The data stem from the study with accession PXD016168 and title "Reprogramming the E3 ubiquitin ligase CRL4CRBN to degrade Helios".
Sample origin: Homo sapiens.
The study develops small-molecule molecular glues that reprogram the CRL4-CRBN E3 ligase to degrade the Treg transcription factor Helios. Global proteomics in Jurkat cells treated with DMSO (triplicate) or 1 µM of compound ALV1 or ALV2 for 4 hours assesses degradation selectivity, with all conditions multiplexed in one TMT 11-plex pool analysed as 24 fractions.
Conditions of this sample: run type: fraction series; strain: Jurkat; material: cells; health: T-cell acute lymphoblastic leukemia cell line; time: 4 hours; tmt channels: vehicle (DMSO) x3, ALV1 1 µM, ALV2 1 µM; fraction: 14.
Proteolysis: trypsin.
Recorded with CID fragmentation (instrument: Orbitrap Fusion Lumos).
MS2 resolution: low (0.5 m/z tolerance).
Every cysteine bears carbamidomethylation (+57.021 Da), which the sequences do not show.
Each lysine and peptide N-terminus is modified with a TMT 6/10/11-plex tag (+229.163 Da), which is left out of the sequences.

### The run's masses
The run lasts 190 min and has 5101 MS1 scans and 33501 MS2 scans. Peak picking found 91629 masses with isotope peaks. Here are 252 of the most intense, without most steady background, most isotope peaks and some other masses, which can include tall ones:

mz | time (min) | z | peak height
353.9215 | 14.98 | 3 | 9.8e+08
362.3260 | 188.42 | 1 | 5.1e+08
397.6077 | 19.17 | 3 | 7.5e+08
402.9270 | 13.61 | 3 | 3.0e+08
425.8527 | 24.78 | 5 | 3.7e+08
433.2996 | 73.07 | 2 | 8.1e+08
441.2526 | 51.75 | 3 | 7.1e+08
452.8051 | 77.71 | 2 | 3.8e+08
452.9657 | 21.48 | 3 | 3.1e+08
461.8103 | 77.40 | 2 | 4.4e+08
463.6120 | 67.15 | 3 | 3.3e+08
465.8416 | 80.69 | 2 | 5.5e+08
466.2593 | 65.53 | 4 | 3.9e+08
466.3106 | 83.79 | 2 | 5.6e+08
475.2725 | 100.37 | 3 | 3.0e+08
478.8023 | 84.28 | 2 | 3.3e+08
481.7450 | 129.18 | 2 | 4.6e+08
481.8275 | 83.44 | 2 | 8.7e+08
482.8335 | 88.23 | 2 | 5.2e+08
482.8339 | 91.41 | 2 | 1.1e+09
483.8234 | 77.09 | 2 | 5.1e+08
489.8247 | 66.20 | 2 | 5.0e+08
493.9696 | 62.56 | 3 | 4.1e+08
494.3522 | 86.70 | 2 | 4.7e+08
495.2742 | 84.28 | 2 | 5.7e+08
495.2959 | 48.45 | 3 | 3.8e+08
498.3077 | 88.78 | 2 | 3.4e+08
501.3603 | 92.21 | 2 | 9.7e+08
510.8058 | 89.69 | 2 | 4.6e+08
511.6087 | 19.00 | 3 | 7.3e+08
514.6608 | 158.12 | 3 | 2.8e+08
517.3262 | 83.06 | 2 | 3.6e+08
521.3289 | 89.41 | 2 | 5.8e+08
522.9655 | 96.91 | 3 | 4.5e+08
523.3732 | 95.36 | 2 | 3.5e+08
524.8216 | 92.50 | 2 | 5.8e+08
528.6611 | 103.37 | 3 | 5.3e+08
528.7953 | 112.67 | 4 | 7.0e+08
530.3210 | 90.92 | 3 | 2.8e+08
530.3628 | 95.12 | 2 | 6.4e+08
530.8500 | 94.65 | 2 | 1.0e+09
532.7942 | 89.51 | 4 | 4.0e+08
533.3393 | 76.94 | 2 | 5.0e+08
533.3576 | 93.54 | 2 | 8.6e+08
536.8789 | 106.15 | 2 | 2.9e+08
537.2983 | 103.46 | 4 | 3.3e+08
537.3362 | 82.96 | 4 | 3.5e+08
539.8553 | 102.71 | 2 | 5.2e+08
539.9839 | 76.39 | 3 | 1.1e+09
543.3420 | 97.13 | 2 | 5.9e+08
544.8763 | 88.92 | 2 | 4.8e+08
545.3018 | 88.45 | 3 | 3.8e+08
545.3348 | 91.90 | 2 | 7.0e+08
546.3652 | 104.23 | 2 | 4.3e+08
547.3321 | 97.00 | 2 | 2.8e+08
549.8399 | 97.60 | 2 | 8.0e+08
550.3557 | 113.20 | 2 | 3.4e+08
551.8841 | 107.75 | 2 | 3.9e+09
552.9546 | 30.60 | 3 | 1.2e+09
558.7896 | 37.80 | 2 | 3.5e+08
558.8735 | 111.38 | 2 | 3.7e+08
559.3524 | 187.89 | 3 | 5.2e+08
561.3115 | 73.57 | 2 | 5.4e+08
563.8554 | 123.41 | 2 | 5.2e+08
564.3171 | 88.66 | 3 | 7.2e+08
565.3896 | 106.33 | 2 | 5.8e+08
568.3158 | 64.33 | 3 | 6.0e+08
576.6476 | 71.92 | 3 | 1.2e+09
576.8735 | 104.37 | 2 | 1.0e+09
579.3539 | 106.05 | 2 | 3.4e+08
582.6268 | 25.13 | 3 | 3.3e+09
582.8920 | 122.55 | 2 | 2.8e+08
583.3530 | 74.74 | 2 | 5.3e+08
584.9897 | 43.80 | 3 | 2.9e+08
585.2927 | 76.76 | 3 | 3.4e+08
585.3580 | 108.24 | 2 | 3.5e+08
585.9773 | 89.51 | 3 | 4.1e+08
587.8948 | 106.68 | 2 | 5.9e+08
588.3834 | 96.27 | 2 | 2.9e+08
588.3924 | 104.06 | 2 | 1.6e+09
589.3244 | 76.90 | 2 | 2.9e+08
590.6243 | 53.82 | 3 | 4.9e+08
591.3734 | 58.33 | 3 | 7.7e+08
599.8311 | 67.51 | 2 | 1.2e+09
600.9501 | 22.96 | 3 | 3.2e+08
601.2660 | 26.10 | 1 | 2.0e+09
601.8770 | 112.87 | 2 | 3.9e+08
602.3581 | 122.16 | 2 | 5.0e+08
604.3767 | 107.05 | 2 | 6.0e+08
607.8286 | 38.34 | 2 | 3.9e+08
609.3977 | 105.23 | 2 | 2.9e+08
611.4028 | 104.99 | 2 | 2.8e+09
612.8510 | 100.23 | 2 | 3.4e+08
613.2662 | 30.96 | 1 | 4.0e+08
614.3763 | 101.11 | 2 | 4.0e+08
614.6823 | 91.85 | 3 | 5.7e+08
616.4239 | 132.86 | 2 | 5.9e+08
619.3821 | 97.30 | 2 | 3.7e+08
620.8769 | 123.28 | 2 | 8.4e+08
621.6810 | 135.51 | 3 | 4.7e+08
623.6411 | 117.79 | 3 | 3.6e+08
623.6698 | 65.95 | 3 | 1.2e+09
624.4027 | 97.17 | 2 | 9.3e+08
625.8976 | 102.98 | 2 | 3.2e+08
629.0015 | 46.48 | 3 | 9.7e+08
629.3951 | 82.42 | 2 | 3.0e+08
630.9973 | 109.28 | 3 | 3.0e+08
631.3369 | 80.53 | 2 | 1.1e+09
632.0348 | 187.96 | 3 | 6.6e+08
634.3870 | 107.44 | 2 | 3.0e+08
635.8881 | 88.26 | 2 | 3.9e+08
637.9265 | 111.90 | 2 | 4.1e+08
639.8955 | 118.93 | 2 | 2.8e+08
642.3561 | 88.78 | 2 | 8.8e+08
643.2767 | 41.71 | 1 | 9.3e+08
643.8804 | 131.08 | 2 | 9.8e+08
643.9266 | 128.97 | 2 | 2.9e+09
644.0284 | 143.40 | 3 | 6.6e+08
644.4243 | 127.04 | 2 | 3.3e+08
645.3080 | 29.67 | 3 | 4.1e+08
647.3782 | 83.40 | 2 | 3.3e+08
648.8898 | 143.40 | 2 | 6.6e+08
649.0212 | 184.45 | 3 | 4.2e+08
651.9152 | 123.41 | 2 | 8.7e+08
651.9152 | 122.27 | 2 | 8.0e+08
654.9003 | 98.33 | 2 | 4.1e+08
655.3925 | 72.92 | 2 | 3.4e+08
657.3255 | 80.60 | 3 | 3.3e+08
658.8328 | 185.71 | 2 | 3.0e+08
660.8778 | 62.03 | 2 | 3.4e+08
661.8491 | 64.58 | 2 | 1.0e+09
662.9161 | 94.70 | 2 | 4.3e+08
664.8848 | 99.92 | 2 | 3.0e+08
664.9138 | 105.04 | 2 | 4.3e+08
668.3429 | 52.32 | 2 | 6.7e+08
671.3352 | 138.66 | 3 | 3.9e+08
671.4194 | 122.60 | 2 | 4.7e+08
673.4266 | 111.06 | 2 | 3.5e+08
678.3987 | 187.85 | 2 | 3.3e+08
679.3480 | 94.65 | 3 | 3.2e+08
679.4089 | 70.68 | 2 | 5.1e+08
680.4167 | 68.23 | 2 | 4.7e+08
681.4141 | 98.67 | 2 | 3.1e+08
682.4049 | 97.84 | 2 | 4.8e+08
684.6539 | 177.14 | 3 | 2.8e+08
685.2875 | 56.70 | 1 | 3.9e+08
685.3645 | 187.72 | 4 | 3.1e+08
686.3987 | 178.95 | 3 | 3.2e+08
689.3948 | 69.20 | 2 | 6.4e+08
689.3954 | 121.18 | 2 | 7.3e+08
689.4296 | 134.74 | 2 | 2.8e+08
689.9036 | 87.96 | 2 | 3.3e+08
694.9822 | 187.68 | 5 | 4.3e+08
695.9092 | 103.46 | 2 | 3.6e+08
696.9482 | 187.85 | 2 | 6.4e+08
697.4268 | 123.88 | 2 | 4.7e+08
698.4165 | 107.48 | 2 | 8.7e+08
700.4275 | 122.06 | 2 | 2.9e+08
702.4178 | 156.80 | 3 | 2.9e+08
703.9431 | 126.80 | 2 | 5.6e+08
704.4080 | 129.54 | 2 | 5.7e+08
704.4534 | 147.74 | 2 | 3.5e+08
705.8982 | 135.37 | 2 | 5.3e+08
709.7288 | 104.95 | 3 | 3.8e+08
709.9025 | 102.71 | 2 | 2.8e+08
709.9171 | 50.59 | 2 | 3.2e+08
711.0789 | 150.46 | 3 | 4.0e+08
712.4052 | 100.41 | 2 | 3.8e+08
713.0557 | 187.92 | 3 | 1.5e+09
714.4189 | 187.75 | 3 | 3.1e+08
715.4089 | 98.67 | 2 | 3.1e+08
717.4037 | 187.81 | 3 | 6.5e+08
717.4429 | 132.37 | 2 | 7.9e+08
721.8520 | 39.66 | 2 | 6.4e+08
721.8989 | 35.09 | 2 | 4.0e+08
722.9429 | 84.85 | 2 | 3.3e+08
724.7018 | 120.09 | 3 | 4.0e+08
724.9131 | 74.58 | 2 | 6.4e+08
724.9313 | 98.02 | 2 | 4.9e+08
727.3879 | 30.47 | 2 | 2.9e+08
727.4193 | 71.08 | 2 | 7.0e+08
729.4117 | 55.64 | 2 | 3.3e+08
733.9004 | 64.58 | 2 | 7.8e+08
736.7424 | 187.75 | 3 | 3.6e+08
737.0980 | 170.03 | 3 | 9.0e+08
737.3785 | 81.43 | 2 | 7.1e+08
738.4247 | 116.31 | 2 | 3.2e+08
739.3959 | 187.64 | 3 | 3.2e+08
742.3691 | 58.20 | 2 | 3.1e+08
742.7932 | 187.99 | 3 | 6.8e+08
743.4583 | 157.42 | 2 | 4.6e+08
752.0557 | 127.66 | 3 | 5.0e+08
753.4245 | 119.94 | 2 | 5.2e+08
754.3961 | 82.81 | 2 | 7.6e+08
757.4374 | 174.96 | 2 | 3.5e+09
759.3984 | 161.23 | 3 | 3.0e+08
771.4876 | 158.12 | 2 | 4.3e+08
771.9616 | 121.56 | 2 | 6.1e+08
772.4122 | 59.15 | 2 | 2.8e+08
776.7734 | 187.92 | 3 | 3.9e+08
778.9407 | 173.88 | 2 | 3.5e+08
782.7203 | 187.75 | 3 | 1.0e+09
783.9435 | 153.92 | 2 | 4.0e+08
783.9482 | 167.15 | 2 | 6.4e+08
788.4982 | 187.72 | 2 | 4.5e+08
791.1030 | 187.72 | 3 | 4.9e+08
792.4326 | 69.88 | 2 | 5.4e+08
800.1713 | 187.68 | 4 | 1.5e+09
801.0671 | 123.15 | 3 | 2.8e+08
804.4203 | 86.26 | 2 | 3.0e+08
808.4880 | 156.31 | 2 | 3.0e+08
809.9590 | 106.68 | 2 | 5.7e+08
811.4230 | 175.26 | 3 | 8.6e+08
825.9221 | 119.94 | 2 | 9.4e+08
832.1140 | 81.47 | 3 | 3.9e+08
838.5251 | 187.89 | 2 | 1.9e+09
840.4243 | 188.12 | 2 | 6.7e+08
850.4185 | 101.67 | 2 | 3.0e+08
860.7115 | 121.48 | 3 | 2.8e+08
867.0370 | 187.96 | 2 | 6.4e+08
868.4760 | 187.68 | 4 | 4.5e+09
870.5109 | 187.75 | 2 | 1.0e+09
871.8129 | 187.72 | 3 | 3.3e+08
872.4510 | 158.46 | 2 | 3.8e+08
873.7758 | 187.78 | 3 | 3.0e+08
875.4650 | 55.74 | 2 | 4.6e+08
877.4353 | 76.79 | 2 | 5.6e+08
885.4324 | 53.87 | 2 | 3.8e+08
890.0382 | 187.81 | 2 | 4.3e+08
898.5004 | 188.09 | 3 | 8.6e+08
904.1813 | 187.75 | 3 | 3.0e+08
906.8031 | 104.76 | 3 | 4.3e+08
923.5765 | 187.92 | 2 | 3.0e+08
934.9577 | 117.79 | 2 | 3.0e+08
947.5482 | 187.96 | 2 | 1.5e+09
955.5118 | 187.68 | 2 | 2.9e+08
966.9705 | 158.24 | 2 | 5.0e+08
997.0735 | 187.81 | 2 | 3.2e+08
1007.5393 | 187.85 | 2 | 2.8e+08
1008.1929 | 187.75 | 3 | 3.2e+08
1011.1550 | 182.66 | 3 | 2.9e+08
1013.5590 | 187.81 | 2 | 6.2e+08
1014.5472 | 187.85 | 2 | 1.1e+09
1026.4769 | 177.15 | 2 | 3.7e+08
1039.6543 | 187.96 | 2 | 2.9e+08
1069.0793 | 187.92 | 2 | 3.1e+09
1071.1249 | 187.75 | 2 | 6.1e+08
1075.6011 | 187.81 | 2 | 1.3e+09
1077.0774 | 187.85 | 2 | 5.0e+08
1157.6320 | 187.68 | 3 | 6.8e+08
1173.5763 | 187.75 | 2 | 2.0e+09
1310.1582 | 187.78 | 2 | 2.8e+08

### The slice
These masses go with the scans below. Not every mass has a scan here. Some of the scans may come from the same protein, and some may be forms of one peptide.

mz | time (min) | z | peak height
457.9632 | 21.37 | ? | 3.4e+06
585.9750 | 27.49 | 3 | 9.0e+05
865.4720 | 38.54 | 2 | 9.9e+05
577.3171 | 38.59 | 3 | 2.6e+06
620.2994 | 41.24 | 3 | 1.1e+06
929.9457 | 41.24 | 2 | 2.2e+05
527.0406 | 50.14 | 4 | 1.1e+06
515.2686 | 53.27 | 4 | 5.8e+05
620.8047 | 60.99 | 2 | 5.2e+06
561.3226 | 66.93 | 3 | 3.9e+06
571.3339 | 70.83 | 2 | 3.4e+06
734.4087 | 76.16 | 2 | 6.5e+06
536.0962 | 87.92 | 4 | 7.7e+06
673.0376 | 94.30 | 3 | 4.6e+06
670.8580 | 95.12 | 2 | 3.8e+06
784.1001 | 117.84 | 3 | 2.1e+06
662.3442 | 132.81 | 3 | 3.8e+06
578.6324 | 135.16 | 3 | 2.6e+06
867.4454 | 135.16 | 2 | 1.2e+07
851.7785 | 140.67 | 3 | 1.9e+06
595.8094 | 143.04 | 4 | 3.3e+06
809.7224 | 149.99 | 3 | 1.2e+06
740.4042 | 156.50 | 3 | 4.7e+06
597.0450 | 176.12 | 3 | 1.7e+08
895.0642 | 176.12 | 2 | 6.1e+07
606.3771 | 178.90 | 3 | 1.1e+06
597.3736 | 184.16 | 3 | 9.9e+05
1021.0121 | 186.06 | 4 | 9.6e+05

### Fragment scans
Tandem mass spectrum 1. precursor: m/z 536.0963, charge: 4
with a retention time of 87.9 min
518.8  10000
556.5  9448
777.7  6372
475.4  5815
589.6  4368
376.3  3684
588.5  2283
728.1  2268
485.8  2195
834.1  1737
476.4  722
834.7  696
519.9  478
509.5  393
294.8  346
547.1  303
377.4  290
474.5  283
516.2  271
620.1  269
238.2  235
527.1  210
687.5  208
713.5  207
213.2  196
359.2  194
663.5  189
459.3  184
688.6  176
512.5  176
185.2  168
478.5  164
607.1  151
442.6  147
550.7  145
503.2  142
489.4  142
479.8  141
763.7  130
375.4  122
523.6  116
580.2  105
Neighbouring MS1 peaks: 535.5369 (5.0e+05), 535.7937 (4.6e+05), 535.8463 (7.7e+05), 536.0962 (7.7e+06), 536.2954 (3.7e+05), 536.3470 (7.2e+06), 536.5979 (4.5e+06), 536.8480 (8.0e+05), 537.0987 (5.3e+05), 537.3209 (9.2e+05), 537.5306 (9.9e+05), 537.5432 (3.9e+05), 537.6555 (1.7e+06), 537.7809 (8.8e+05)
Ranked matches: {"RKPSTPLSEVIVK": "secure, 99%"}
From: DNA topoisomerase 2-binding protein 1 (TOPBP1, Q92547)
Fragment ions:
mz,ion
238.2,y2++
294.8,y3++
376.3,y1
377.4,y1 iso1
475.4,y2
476.4,y2 iso1
485.8,b9+++
518.8,b10+++
556.5,b11+++
588.5,y3
589.6,b12+++
620.1,b7++
687.5,y4
728.1,b9++
777.7,b10++
834.1,b11++

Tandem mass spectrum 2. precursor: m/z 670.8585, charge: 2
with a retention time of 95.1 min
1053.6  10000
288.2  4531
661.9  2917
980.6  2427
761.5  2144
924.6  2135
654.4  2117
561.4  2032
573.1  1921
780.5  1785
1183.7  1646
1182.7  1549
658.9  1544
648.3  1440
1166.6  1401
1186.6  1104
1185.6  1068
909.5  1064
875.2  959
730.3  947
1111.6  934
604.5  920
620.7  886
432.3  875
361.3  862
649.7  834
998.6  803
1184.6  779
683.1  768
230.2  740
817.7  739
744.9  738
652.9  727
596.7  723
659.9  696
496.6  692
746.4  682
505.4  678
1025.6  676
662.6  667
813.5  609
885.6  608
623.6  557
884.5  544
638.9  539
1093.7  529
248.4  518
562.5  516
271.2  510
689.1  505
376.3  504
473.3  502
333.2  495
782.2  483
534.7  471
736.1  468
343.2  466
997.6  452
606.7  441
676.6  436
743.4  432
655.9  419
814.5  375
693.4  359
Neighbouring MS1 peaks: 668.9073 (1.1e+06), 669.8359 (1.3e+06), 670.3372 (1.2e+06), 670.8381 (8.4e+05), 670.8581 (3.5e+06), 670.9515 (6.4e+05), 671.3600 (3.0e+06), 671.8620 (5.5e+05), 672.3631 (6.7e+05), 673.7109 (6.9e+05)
Ranked matches: {"MAESLYEIR": "secure, 99%"}
From: Transmembrane 9 superfamily member 1 (TM9SF1, O15321)
Fragment ions:
mz,ion
271.2,y2-NH3
288.2,y2
333.2,a1
361.3,b1
432.3,b2
561.4,b3
648.3,b4
661.9,precursor-H2O++
693.4,y5
743.4,b5-H2O
761.5,b5
780.5,y6
909.5,y7
924.6,b6
980.6,y8
1025.6,a7
1053.6,b7
1166.6,b8

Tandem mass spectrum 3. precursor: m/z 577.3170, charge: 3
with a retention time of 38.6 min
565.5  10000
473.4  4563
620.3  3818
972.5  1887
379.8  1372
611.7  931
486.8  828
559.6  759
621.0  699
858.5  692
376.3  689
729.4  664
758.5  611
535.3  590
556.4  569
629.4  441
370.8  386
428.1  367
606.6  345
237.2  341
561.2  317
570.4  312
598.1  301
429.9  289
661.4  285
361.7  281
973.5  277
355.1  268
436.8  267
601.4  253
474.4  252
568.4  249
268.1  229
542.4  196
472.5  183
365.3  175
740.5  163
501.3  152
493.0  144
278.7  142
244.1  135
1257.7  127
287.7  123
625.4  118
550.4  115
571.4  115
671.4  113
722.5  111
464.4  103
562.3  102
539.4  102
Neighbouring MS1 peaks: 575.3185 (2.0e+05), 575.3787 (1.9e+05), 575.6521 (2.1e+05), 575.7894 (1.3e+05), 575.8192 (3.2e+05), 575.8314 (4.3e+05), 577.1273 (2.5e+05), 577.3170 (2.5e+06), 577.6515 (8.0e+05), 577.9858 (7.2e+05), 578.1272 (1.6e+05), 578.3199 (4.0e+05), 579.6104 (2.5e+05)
Ranked matches: {"EELQENPSTPK": "secure, 99%"}
From: Serine/threonine-protein kinase TAO2 (TAOK2, Q9UL54)
Fragment ions:
mz,ion
237.2,y2++
370.8,y5-H2O++
376.3,y1
379.8,y5++
429.9,b5++
436.8,y6++
473.4,y2
474.4,y2 iso1
486.8,b6++
535.3,b7++
565.5,y8++
601.4,b3
620.3,b9-H2O++
629.4,b9++
661.4,y4
729.4,b4
758.5,y5
858.5,b5
972.5,b6
973.5,b6 iso1
1257.7,b9

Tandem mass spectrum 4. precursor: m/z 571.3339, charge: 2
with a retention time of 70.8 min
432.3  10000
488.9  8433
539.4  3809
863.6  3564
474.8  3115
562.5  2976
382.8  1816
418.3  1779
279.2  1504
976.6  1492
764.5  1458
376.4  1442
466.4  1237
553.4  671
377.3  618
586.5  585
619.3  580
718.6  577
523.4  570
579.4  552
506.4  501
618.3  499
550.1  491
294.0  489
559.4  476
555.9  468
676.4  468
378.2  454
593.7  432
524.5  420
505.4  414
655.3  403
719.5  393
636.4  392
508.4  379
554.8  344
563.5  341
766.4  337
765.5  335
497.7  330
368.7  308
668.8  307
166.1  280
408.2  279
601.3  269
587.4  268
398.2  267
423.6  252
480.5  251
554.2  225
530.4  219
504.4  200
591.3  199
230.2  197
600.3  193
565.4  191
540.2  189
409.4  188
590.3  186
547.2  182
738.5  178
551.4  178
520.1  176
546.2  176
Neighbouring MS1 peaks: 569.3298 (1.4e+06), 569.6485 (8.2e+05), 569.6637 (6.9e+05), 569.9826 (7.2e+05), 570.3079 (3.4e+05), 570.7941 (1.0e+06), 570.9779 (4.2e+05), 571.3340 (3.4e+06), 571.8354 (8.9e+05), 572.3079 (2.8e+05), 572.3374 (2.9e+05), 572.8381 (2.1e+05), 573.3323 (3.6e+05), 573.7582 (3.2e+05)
Ranked matches: {"VHIGQVIM[Oxidation]": "secure, 99%"}
From: Large ribosomal subunit protein uL16 (RPL10, P27635) (or a close relative)
Fragment ions:
mz,ion
166.1,y1
279.2,y2
378.2,y3
382.8,b5++
432.3,b6++
466.4,b2
488.9,b7++
506.4,y4
551.4,a3
562.5,precursor-H2O++
579.4,b3
636.4,b4
676.4,y6
764.5,b5
765.5,b5 iso1
863.6,b6
976.6,b7

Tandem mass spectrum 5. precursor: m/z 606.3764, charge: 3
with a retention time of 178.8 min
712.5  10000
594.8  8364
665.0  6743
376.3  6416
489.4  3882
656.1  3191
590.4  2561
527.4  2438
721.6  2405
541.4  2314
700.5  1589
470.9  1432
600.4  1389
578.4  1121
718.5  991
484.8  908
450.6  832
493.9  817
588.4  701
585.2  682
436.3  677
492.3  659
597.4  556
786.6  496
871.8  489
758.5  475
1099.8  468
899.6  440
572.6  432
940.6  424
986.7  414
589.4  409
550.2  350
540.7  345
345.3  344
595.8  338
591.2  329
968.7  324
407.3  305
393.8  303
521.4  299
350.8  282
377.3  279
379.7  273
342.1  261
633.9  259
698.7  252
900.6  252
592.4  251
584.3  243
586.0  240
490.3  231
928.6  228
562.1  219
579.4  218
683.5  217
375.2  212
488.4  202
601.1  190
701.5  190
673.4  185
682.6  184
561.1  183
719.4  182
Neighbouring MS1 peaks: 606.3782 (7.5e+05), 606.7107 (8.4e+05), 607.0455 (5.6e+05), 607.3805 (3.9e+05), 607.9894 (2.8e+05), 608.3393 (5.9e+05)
Ranked matches: {"TVS[Formyl]QIISLQTLK": "uncertain, 40%", "T[Formyl]VSQIISLQTLK": "outside chance, 35%", "TVSQIIS[Formyl]LQTLK": "outside chance, 10%"}
The site of the modification is ambiguous.
From: Ribosomal L1 domain-containing protein 1 (RSL1D1, O76021)
Fragment ions (top candidate):
mz,ion
376.3,y1
377.3,y1 iso1
450.6,b6++
484.8,b7-H2O++
489.4,y2
490.3,y2 iso1
493.9,b7++
527.4,b3-H2O
541.4,b8-H2O++
590.4,y3
591.2,y3 iso1
600.4,precursor-H2O+++
656.1,b10-H2O++
665.0,b10++
673.4,b4
700.5,y4-H2O
701.5,y4-H2O iso1
712.5,b11-H2O++
718.5,y4
719.4,y4 iso1
721.6,b11++
758.5,a5
786.6,b5
899.6,b6
986.7,b7
1099.8,b8

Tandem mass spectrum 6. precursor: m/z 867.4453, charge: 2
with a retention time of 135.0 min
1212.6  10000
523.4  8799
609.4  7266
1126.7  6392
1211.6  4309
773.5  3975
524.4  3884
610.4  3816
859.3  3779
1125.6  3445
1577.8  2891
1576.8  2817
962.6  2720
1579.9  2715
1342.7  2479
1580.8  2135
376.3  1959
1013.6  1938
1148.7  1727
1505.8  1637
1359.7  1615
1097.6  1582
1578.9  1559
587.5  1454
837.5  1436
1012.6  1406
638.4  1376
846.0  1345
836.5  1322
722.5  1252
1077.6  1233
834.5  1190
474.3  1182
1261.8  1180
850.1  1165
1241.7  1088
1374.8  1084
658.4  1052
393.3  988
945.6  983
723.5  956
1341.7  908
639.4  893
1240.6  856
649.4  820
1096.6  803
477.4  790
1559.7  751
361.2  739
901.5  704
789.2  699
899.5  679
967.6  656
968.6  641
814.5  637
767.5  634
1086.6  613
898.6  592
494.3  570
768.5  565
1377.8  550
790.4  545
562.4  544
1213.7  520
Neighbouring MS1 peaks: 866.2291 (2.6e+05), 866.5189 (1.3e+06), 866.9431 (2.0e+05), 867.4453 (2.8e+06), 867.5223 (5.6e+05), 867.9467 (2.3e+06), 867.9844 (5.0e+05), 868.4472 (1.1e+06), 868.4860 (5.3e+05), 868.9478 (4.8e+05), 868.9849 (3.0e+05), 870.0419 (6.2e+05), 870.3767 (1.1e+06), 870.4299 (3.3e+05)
Ranked matches: {"YTDINMEDFK": "secure, 99%"}
From: DNA topoisomerase 2-binding protein 1 (TOPBP1, Q92547)
Fragment ions:
mz,ion
376.3,y1
393.3,b1
477.4,b2-NH3
494.3,b2
523.4,y2
524.4,y2 iso1
609.4,b3
610.4,b3 iso1
638.4,y3
722.5,b4
767.5,y4
836.5,b5
898.6,y5
967.6,b6
1012.6,y6
1096.6,b7
1125.6,y7
1211.6,b8
1240.6,y8
1341.7,y9

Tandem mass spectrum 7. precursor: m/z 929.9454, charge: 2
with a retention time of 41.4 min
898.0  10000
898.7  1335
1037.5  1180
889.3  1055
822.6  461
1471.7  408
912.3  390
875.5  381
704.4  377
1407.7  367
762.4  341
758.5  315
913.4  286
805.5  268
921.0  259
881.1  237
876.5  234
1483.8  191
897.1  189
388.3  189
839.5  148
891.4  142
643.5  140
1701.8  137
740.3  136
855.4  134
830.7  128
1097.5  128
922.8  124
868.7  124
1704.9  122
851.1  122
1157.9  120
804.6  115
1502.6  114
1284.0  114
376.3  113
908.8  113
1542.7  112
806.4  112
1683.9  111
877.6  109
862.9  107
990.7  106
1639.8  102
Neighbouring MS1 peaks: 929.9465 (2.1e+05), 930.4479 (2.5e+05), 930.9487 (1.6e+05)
Ranked matches: {"SAPNYCDQM[Oxidation]GNK": "probable, 85%", "something unlisted": "outside chance, 15%"}
From: Serine/threonine-protein phosphatase 5 (PPP5C, P53041)
Fragment ions:
mz,ion
376.3,y1
388.3,b2
762.4,b5
805.5,y5-NH3
806.4,y5-NH3 iso1
822.6,y5
921.0,precursor-H2O++
1037.5,b7
1471.7,y10

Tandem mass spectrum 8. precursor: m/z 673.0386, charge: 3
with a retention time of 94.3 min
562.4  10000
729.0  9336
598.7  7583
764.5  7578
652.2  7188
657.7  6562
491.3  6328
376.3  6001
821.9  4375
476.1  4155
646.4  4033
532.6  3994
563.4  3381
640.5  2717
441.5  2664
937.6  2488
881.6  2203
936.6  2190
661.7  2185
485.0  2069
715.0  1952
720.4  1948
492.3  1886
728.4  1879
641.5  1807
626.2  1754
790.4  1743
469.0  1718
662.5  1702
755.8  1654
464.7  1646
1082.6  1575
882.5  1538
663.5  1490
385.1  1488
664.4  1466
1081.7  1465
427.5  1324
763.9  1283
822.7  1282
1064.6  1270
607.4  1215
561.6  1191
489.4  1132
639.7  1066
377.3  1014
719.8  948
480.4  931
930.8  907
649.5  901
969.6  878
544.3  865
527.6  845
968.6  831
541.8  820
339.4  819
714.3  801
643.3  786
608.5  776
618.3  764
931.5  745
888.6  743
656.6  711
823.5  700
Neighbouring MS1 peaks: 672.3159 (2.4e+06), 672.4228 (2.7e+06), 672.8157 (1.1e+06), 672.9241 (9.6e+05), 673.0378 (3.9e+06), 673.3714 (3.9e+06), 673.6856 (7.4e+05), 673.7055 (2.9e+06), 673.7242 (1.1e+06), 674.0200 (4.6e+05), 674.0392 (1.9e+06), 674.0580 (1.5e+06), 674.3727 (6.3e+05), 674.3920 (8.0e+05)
Ranked matches: {"IHQCISINM[Oxidation]LADK": "secure, 99%"}
From: Eukaryotic translation initiation factor 3 subunit E (EIF3E, P60228)
Fragment ions:
mz,ion
376.3,y1
377.3,y1 iso1
441.5,b5++
469.0,y6++
480.4,b2
485.0,b6++
491.3,y2
492.3,y2 iso1
562.4,y3
563.4,y3 iso1
598.7,b8++
728.4,b10++
763.9,b11++
881.6,b5
882.5,b5 iso1
936.6,y6
968.6,b6
1081.7,b7

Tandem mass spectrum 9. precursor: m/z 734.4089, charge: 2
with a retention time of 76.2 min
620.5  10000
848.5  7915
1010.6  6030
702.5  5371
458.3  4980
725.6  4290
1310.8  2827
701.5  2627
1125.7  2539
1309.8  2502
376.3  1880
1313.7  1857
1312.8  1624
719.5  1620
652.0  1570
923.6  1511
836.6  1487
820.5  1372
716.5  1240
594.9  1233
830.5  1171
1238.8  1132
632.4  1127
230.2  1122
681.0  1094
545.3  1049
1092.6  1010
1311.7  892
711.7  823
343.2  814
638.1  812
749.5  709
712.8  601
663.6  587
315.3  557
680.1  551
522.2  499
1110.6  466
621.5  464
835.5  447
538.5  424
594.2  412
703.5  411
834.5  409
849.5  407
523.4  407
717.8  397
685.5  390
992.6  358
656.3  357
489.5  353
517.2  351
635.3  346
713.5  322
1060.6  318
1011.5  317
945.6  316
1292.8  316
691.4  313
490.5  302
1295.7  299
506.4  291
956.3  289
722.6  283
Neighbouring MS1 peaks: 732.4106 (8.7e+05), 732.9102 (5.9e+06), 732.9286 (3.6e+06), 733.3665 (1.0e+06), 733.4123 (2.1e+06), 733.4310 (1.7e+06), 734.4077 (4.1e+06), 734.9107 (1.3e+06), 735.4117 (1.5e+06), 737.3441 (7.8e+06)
Ranked matches: {"LDSSSEPFK": "secure, 99%"}
From: TSC22 domain family protein 1 (TSC22D1, Q15714)
Fragment ions:
mz,ion
315.3,a1
343.2,b1
376.3,y1
458.3,b2
506.4,y2-NH3
545.3,b3
620.5,y3
621.5,y3 iso1
632.4,b4
691.4,a5
701.5,b5-H2O
719.5,b5
725.6,precursor-H2O++
749.5,y4
820.5,a6
830.5,b6-H2O
836.6,y5
848.5,b6
849.5,b6 iso1
923.6,y6
945.6,b7
992.6,y7-H2O
1010.6,y7
1011.5,y7 iso1
1092.6,b8
1125.7,y8

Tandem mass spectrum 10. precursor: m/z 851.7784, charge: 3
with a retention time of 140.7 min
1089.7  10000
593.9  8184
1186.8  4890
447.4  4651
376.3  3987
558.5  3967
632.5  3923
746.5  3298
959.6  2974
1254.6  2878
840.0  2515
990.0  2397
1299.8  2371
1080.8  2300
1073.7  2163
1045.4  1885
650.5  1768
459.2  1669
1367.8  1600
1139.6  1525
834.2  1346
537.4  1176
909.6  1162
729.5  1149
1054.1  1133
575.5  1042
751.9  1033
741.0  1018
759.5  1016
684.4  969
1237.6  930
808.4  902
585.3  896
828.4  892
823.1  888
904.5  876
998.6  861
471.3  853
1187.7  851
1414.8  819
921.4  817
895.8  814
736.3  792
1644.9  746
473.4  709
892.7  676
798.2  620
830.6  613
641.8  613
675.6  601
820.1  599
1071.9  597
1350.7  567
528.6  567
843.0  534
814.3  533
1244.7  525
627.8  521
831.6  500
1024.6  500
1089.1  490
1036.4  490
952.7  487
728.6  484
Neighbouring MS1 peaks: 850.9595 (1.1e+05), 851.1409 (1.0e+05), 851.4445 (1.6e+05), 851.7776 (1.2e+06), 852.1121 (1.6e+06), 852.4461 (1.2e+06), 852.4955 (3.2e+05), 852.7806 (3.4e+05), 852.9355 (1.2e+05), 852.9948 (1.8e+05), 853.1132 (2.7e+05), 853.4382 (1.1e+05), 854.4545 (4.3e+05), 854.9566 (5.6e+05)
Ranked matches: {"GTAVSNSLNILDDDYNGQAK": "secure, 99%"}
From: High affinity 3',5'-cyclic-AMP phosphodiesterase 7A (PDE7A, Q13946)
Fragment ions:
mz,ion
376.3,y1
447.4,y2
459.2,b3
537.4,b9++
558.5,b4
575.5,y3
593.9,b10++
627.8,y9++
632.5,y4
650.5,b11++
675.6,y10-H2O++
684.4,y10++
728.6,y5-H2O
729.5,y5-NH3
741.0,y11++
746.5,y5
759.5,b6
798.2,y12++
823.1,b14++
892.7,y6-NH3
904.5,b15++
909.6,y6
952.7,b16-H2O++
959.6,b8
998.6,y16++
1024.6,y7
1054.1,b18++
1073.7,b9
1080.8,b19-H2O++
1089.7,b19++
1139.6,y8
1186.8,b10
1187.7,b10 iso1
1237.6,y9-NH3
1254.6,y9
1299.8,b11
1350.7,y10-NH3
1367.8,y10
1414.8,b12
1644.9,b14

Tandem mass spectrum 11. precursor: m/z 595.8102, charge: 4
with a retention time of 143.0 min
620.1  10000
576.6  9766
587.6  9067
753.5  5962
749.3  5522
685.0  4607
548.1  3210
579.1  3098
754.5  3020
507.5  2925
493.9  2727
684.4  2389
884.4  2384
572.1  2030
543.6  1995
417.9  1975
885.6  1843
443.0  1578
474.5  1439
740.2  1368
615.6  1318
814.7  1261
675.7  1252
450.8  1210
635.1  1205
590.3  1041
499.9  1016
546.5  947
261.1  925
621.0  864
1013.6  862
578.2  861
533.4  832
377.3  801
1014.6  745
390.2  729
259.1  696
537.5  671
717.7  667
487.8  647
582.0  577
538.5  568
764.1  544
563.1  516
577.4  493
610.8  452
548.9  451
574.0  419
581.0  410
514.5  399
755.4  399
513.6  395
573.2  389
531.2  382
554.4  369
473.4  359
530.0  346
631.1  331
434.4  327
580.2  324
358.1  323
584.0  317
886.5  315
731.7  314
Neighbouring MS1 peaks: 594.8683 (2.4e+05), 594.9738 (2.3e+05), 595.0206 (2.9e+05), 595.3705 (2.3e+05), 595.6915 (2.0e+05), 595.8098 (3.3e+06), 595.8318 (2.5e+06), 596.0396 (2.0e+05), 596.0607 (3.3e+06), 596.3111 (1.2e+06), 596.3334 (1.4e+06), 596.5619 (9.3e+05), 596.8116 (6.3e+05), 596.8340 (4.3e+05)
Ranked matches: {"GFVGYMEESGFLPHSHK": "secure, 99%"}
From: Transmembrane 9 superfamily member 1 (TM9SF1, O15321)
Fragment ions:
mz,ion
259.1,a1
417.9,y5++
434.4,b2
443.0,b6++
474.5,y6++
499.9,y11+++
507.5,b7++
533.4,b3
543.6,y12+++
548.1,y7++
572.1,b8++
576.6,y8++
590.3,b4
615.6,b9++
620.1,y9++
684.4,y10++
749.3,y11++
753.5,b5
754.5,b5 iso1
814.7,y12++
884.4,b6
1013.6,b7

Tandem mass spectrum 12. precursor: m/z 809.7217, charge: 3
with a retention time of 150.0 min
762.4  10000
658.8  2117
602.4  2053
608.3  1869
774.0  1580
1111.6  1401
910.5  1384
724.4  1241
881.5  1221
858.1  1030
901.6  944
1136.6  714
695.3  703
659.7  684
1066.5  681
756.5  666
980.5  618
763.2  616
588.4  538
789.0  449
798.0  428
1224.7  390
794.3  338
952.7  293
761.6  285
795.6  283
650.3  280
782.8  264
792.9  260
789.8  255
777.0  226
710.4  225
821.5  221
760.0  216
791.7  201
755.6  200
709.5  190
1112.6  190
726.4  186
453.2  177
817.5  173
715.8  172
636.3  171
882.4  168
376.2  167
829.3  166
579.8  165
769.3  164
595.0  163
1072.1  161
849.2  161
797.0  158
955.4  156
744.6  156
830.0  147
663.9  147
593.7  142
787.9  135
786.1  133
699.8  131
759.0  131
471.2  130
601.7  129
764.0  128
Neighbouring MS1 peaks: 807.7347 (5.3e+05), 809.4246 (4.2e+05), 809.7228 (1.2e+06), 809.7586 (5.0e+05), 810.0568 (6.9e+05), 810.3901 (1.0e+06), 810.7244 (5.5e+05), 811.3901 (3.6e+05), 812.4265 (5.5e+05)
Ranked matches: {"EDLAYMNHIMVSVSPPEEH": "secure, 99%"}
From: Transcription factor ETV6 (ETV6, P41212)
Fragment ions:
mz,ion
602.4,b8++
608.3,y5
658.8,b9++
695.3,y6
724.4,b10++
774.0,b11++
794.3,y7
821.5,b5
858.1,b13-H2O++
881.5,y8
882.4,y8 iso1
901.6,b14-H2O++
910.5,b14++
952.7,b6
980.5,y9
1066.5,b7
1111.6,y10
1112.6,y10 iso1
1136.6,b18++
1224.7,y11

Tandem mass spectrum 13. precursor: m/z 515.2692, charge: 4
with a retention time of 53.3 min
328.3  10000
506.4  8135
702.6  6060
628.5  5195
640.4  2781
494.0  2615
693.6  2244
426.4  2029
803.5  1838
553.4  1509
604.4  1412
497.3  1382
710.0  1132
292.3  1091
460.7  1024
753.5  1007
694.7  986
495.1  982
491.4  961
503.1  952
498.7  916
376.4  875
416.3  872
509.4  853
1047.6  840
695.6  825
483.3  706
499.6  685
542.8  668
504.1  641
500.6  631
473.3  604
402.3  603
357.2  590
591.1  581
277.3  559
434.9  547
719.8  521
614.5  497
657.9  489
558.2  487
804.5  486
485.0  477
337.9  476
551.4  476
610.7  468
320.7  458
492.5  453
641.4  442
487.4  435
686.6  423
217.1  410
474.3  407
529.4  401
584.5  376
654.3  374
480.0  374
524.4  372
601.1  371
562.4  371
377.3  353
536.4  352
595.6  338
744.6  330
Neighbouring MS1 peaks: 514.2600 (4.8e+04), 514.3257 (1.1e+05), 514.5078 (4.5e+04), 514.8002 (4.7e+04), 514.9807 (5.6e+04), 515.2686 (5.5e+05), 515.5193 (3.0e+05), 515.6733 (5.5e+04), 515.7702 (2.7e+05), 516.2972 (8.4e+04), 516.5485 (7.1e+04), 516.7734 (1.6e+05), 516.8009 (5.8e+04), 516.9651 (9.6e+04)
Ranked matches: {"RPGDPVCPFYSHQLR": "secure, 99%"}
From: Son of sevenless homolog 2 (SOS2, Q07890)
Fragment ions:
mz,ion
277.3,y4++
320.7,y5++
328.3,b4++
402.3,y6++
416.3,y3
426.4,b6++
483.3,b2
497.3,b7-H2O++
506.4,b7++
524.4,y8++
553.4,y4
604.4,y9++
628.5,b9++
640.4,y5
641.4,y5 iso1
693.6,y11-H2O++
702.6,y11++
710.0,b10++
753.5,b11++
803.5,y6
804.5,y6 iso1
1047.6,y8

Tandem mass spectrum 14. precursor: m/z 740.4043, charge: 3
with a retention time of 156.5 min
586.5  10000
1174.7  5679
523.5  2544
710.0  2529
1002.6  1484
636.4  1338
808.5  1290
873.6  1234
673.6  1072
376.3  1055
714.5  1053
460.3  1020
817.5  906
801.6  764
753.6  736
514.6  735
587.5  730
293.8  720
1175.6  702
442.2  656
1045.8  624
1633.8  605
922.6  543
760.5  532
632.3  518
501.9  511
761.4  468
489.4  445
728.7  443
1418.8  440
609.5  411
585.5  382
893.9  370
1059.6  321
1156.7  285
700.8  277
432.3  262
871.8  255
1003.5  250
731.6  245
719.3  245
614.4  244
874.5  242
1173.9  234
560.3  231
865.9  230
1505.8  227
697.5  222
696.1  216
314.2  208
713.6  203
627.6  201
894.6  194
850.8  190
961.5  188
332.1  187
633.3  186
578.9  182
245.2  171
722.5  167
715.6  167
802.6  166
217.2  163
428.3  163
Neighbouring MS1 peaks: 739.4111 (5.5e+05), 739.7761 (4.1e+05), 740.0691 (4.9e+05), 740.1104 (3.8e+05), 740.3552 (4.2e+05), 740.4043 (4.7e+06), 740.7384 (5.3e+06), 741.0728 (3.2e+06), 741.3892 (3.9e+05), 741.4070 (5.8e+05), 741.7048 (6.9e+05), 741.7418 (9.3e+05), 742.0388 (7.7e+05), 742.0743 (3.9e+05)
Ranked matches: {"NTDLSLEGDPFSQPIK": "secure, 99%"}
From: Isoform 2 of Protein-associating with the carboxyl-terminal domain of ezrin (SCYL3, Q8IZE3-2)
Fragment ions:
mz,ion
293.8,y3++
376.3,y1
489.4,y2
523.5,y7++
560.3,b3
586.5,y3
587.5,y3 iso1
609.5,y9++
636.4,b10++
673.6,b4
697.5,y4-NH3
710.0,b11++
714.5,y4
715.6,y4 iso1
753.6,b12++
760.5,b5
801.6,y5
802.6,y5 iso1
808.5,b13-H2O++
817.5,b13++
865.9,b14++
873.6,b6
874.5,b6 iso1
922.6,b15++
1002.6,b7
1003.5,b7 iso1
1045.8,y7
1059.6,b8
1156.7,b9-H2O
1174.7,b9
1175.6,b9 iso1
1418.8,b11
1505.8,b12
1633.8,b13

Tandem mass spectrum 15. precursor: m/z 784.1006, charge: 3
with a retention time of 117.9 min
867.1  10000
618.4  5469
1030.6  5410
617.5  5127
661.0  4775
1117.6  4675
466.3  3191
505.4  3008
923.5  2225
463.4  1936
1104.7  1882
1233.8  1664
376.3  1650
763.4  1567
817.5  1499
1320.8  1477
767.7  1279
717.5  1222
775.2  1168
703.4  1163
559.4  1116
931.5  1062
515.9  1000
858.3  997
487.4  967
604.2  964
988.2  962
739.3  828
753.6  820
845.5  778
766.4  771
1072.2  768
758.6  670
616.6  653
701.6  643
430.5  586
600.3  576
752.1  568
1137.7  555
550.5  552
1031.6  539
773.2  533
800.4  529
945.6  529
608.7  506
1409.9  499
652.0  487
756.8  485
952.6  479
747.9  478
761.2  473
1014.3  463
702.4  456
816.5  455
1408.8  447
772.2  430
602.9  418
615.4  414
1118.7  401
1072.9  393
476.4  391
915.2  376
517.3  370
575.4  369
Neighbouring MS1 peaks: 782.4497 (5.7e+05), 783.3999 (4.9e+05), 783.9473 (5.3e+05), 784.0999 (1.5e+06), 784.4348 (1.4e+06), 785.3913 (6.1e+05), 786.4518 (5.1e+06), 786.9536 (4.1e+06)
Ranked matches: {"VVM[Oxidation]GNNAVSPYQQVIEK": "secure, 99%"}
From: Eukaryotic translation initiation factor 3 subunit E (EIF3E, P60228)
Fragment ions:
mz,ion
376.3,y1
466.3,b7++
487.4,y2-H2O or y6++
505.4,y2
515.9,b8++
550.5,b9-H2O++
559.4,b9++
575.4,b3
600.3,y3-H2O
617.5,y8++
618.4,y3
652.0,y9-H2O++
661.0,y9++
701.6,y10-H2O++
717.5,y4
753.6,b12++
817.5,b13++
845.5,y5
867.1,b14++
923.5,b15++
931.5,b7
988.2,b16++
1030.6,b8
1031.6,b8 iso1
1117.6,b9
1233.8,y8
1320.8,y9

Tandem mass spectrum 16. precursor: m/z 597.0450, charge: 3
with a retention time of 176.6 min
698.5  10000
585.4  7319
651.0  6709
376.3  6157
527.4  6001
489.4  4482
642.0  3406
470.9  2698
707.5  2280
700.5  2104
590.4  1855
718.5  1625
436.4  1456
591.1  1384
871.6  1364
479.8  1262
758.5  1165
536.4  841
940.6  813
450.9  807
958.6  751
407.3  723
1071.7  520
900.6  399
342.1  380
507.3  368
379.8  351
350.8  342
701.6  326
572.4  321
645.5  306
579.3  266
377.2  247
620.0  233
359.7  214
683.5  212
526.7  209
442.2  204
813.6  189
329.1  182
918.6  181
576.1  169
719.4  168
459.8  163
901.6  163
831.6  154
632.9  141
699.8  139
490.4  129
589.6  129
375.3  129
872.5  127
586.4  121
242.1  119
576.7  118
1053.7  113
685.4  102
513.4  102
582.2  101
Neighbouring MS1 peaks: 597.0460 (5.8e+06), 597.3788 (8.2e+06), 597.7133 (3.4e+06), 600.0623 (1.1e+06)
Ranked matches: {"TVSQIISLQTLK": "secure, 99%"}
From: Ribosomal L1 domain-containing protein 1 (RSL1D1, O76021)
Fragment ions:
mz,ion
359.7,y4++
376.3,y1
377.2,y1 iso1
379.8,b5++
436.4,b6++
450.9,y6-H2O++
470.9,b7-H2O++
479.8,b7++
489.4,y2
490.4,y2 iso1
527.4,b8-H2O++
536.4,b8++
572.4,y3-H2O
590.4,y3
591.1,precursor-H2O+++
642.0,b10-H2O++
645.5,b4
651.0,b10++
698.5,b11-H2O++
700.5,y4-H2O
707.5,b11++
718.5,y4
719.4,y4 iso1
758.5,b5
871.6,b6
872.5,b6 iso1
900.6,y6-H2O
901.6,y6-H2O iso1
918.6,y6
940.6,b7-H2O
958.6,b7
1071.7,b8

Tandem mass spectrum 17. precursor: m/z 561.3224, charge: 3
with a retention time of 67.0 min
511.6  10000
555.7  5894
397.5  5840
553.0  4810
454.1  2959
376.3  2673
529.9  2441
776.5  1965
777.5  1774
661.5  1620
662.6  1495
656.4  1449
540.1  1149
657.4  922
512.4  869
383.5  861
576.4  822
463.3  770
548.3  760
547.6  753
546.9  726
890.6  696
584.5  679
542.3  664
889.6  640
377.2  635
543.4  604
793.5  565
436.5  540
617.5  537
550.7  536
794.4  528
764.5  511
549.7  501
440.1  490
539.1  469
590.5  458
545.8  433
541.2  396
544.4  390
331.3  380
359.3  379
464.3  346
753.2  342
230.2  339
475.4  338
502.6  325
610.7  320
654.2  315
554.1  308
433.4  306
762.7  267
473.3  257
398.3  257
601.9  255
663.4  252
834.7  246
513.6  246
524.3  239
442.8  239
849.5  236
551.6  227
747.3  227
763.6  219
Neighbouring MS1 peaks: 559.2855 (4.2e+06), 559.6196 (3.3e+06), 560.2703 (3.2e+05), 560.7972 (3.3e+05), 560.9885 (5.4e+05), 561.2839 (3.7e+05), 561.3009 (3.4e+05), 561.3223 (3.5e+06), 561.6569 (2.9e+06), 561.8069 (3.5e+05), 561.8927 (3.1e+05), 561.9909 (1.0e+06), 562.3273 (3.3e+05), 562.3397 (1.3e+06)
Ranked matches: {"EPSLHLDTPSK": "secure, 99%"}
From: DNA topoisomerase 2-binding protein 1 (TOPBP1, Q92547)
Fragment ions:
mz,ion
376.3,y1
377.2,y1 iso1
397.5,b5++
454.1,b6++
463.3,y2
511.6,b7++
553.0,b8-H2O++
555.7,precursor-H2O+++
656.4,b4
661.5,y4
776.5,y5
793.5,b5
889.6,y6

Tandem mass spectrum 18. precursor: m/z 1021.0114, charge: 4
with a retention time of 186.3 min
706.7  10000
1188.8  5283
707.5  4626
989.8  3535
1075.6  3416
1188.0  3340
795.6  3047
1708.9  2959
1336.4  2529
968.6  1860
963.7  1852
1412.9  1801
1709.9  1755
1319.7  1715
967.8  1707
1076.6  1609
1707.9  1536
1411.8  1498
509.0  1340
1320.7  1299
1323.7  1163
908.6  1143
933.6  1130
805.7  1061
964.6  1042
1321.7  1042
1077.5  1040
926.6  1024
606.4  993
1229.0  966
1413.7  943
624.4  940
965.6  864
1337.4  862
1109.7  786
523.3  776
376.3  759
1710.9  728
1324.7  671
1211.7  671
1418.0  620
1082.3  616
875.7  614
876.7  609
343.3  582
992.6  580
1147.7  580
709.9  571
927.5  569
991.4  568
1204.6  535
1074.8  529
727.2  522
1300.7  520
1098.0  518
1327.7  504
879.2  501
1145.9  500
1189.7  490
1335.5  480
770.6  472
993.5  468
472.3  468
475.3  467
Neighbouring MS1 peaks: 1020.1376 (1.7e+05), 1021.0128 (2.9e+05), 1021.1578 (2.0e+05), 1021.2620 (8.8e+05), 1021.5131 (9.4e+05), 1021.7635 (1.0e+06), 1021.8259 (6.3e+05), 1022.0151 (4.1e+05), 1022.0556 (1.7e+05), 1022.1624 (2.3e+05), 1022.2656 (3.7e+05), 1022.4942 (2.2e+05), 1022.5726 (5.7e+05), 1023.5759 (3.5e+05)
Ranked matches: {"LPGSDNLYDDPYQPEITPSPLQPPAAPAPTSTTSSAR": "probable, 90%"}
From: Serine/threonine-protein kinase TAO2 (TAOK2, Q9UL54)
Fragment ions:
mz,ion
343.3,b1
706.7,y15++
770.6,y16++
795.6,b6-H2O
875.7,y18++
908.6,b7-H2O
926.6,b7
927.5,b7 iso1
967.8,y20++
1075.6,y11
1076.6,y11 iso1
1188.0,y24++
1204.6,b9
1319.7,b10
1320.7,b10 iso1
1411.8,y15
1707.9,b13

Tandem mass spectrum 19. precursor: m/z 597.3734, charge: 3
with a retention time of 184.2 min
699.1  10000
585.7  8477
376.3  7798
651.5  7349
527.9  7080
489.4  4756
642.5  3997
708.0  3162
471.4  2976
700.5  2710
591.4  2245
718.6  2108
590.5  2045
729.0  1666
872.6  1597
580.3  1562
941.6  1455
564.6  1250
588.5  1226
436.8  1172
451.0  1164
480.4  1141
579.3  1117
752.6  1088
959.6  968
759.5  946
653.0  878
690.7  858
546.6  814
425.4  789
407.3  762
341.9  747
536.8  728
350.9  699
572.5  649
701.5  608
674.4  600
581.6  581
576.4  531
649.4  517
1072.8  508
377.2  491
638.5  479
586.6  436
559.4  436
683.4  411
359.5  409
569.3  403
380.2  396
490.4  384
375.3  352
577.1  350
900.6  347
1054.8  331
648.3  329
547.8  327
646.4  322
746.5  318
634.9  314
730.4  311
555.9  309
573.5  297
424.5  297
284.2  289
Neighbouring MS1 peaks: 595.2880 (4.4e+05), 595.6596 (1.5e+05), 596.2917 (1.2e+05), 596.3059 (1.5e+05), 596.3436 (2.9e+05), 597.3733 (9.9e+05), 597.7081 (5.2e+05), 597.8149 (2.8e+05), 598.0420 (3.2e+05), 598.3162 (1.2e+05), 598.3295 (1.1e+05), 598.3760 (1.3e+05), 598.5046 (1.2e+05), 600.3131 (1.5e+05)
Relative to scan 16, this peptide measures about 0.99 Da heavier. Shared peaks include scan 16's b6++, b10++, b11++, y1, y2, y3 and y4.
Ranked matches: {"TVSQ[Deamidated]IISLQTLK": "probable, 95%"}
From: Ribosomal L1 domain-containing protein 1 (RSL1D1, O76021)
Fragment ions:
mz,ion
376.3,y1
377.2,y1 iso1
436.8,b6++
451.0,y6-H2O++
471.4,y2-H2O or b7-H2O++
480.4,b7++
489.4,y2
490.4,y2 iso1
527.9,b8-H2O++
572.5,y3-H2O
590.5,y3
591.4,precursor-H2O+++
642.5,b10-H2O++
646.4,b4
651.5,b10++
699.1,b11-H2O++
700.5,y4-H2O
708.0,b11++
718.6,y4
759.5,b5
872.6,b6
900.6,y6-H2O
941.6,b7-H2O
959.6,b7
1072.8,b8

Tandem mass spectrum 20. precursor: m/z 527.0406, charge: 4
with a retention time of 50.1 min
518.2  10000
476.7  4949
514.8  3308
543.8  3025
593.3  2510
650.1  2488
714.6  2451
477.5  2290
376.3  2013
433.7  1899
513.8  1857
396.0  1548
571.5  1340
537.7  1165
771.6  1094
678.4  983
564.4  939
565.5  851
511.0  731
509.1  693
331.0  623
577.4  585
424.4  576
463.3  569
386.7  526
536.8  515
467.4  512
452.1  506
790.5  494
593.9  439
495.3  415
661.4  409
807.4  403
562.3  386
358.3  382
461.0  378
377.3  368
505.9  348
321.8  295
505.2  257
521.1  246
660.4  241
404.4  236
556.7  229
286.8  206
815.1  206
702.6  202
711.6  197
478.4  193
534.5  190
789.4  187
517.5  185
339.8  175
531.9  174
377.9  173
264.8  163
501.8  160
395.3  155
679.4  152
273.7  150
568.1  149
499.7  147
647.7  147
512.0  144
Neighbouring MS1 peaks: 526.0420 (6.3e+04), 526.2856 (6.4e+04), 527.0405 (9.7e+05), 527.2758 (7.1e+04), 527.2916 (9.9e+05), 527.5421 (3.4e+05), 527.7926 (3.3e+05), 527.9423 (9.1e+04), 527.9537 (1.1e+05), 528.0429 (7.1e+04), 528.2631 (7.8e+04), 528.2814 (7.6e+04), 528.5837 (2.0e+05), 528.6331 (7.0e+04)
Ranked matches: {"RADESHFLIENSTK": "secure, 99%"}
From: DNA topoisomerase 2-binding protein 1 (TOPBP1, Q92547)
Fragment ions:
mz,ion
286.8,b3++
376.3,y1
377.3,y1 iso1
396.0,b8+++
433.7,b9+++
476.7,b10+++
477.5,y2
478.4,y2 iso1
514.8,b11+++
536.8,b7++
543.8,b12+++
564.4,y3
593.3,b8++
650.1,b9++
660.4,y4-H2O
661.4,y4-NH3
678.4,y4
679.4,y4 iso1
714.6,b10++
771.6,b11++
790.5,y5-NH3
807.4,y5
815.1,b12++

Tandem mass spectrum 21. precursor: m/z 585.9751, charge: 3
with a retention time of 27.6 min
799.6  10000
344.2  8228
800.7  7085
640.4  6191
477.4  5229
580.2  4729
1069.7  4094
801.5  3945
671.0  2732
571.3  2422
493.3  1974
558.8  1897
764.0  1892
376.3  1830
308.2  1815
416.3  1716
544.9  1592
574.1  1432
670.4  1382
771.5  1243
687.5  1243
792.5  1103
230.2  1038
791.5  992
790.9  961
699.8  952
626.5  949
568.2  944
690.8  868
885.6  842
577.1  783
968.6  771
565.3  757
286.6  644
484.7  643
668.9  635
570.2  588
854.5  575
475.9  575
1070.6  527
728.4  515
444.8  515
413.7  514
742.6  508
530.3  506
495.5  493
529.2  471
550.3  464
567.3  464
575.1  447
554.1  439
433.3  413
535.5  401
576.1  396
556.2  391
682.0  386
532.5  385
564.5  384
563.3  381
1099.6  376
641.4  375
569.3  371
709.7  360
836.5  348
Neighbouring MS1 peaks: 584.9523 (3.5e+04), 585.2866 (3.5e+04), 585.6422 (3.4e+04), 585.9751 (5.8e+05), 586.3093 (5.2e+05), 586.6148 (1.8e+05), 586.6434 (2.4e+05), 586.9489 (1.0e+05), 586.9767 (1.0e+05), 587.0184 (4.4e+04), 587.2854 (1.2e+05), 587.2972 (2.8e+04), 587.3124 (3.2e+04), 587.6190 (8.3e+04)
Ranked matches: {"ADRDPSNMYTK": "secure, 99%"}
From: UDP-N-acetylglucosamine transferase subunit ALG14 (ALG14, Q96F25)
Fragment ions:
mz,ion
344.2,b4++
376.3,y1
416.3,b2
477.4,y2
493.3,b7++
535.5,y7++
558.8,b8++
580.2,precursor-H2O+++
640.4,y3
641.4,y3 iso1
670.4,b4-NH3
671.0,y9++
687.5,b4
690.8,b10++
728.4,y10++
771.5,y4
854.5,b6-NH3
885.6,y5
968.6,b7-NH3
1069.7,y7
1070.6,y7 iso1

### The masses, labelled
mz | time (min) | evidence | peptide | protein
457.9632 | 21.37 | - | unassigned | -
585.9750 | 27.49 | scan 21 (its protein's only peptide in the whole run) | ADRDPSNMYTK | ALG14 (rests on one peptide)
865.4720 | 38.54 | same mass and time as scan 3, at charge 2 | EELQENPSTPK | TAOK2
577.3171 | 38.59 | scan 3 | EELQENPSTPK | TAOK2
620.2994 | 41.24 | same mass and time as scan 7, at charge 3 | SAPNYCDQM[Oxidation]GNK | PPP5C
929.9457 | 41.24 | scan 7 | SAPNYCDQM[Oxidation]GNK | PPP5C
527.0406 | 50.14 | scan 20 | RADESHFLIENSTK | TOPBP1
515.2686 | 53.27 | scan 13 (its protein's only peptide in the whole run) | RPGDPVCPFYSHQLR | SOS2 (rests on one peptide)
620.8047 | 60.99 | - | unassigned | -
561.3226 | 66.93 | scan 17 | EPSLHLDTPSK | TOPBP1
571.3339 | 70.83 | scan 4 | VHIGQVIM[Oxidation] | RPL10 (or a close relative)
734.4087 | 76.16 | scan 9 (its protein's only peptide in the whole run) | LDSSSEPFK | TSC22D1 (rests on one peptide)
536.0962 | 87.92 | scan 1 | RKPSTPLSEVIVK | TOPBP1
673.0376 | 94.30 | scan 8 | IHQCISINM[Oxidation]LADK | EIF3E
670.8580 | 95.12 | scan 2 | MAESLYEIR | TM9SF1
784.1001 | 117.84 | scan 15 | VVM[Oxidation]GNNAVSPYQQVIEK | EIF3E
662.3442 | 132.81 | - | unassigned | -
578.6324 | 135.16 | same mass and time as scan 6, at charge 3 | YTDINMEDFK | TOPBP1
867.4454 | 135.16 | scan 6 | YTDINMEDFK | TOPBP1
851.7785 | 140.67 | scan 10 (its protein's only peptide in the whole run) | GTAVSNSLNILDDDYNGQAK | PDE7A (rests on one peptide)
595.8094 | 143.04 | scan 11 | GFVGYMEESGFLPHSHK | TM9SF1
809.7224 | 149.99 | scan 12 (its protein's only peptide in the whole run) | EDLAYMNHIMVSVSPPEEH | ETV6 (rests on one peptide)
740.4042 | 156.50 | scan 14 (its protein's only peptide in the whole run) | NTDLSLEGDPFSQPIK | SCYL3 (rests on one peptide)
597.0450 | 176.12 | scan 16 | TVSQIISLQTLK | RSL1D1
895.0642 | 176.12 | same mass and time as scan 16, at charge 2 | TVSQIISLQTLK | RSL1D1
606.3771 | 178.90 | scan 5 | TVS[Formyl]QIISLQTLK (site uncertain) | RSL1D1
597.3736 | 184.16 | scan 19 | TVSQ[Deamidated]IISLQTLK | RSL1D1
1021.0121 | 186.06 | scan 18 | LPGSDNLYDDPYQPEITPSPLQPPAAPAPTSTTSSAR | TAOK2

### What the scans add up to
- Scans 1, 6, 17 and 20: 4 peptides of DNA topoisomerase 2-binding protein 1 (TOPBP1, Q92547). These scans cover residues 187-196, 730-743, 815-825 and 857-869 of its 1522 residues.
- Scans 2 and 11: 2 peptides of Transmembrane 9 superfamily member 1 (TM9SF1, O15321). These scans cover residues 88-96 and 140-156 of its 606 residues.
- Scans 3 and 18: 2 peptides of Serine/threonine-protein kinase TAO2 (TAOK2, Q9UL54). These scans cover residues 419-455 and 596-606 of its 1235 residues.
- Scans 8 and 15: 2 peptides of Eukaryotic translation initiation factor 3 subunit E (EIF3E, P60228). These scans cover residues 347-359 and 391-407 of its 445 residues.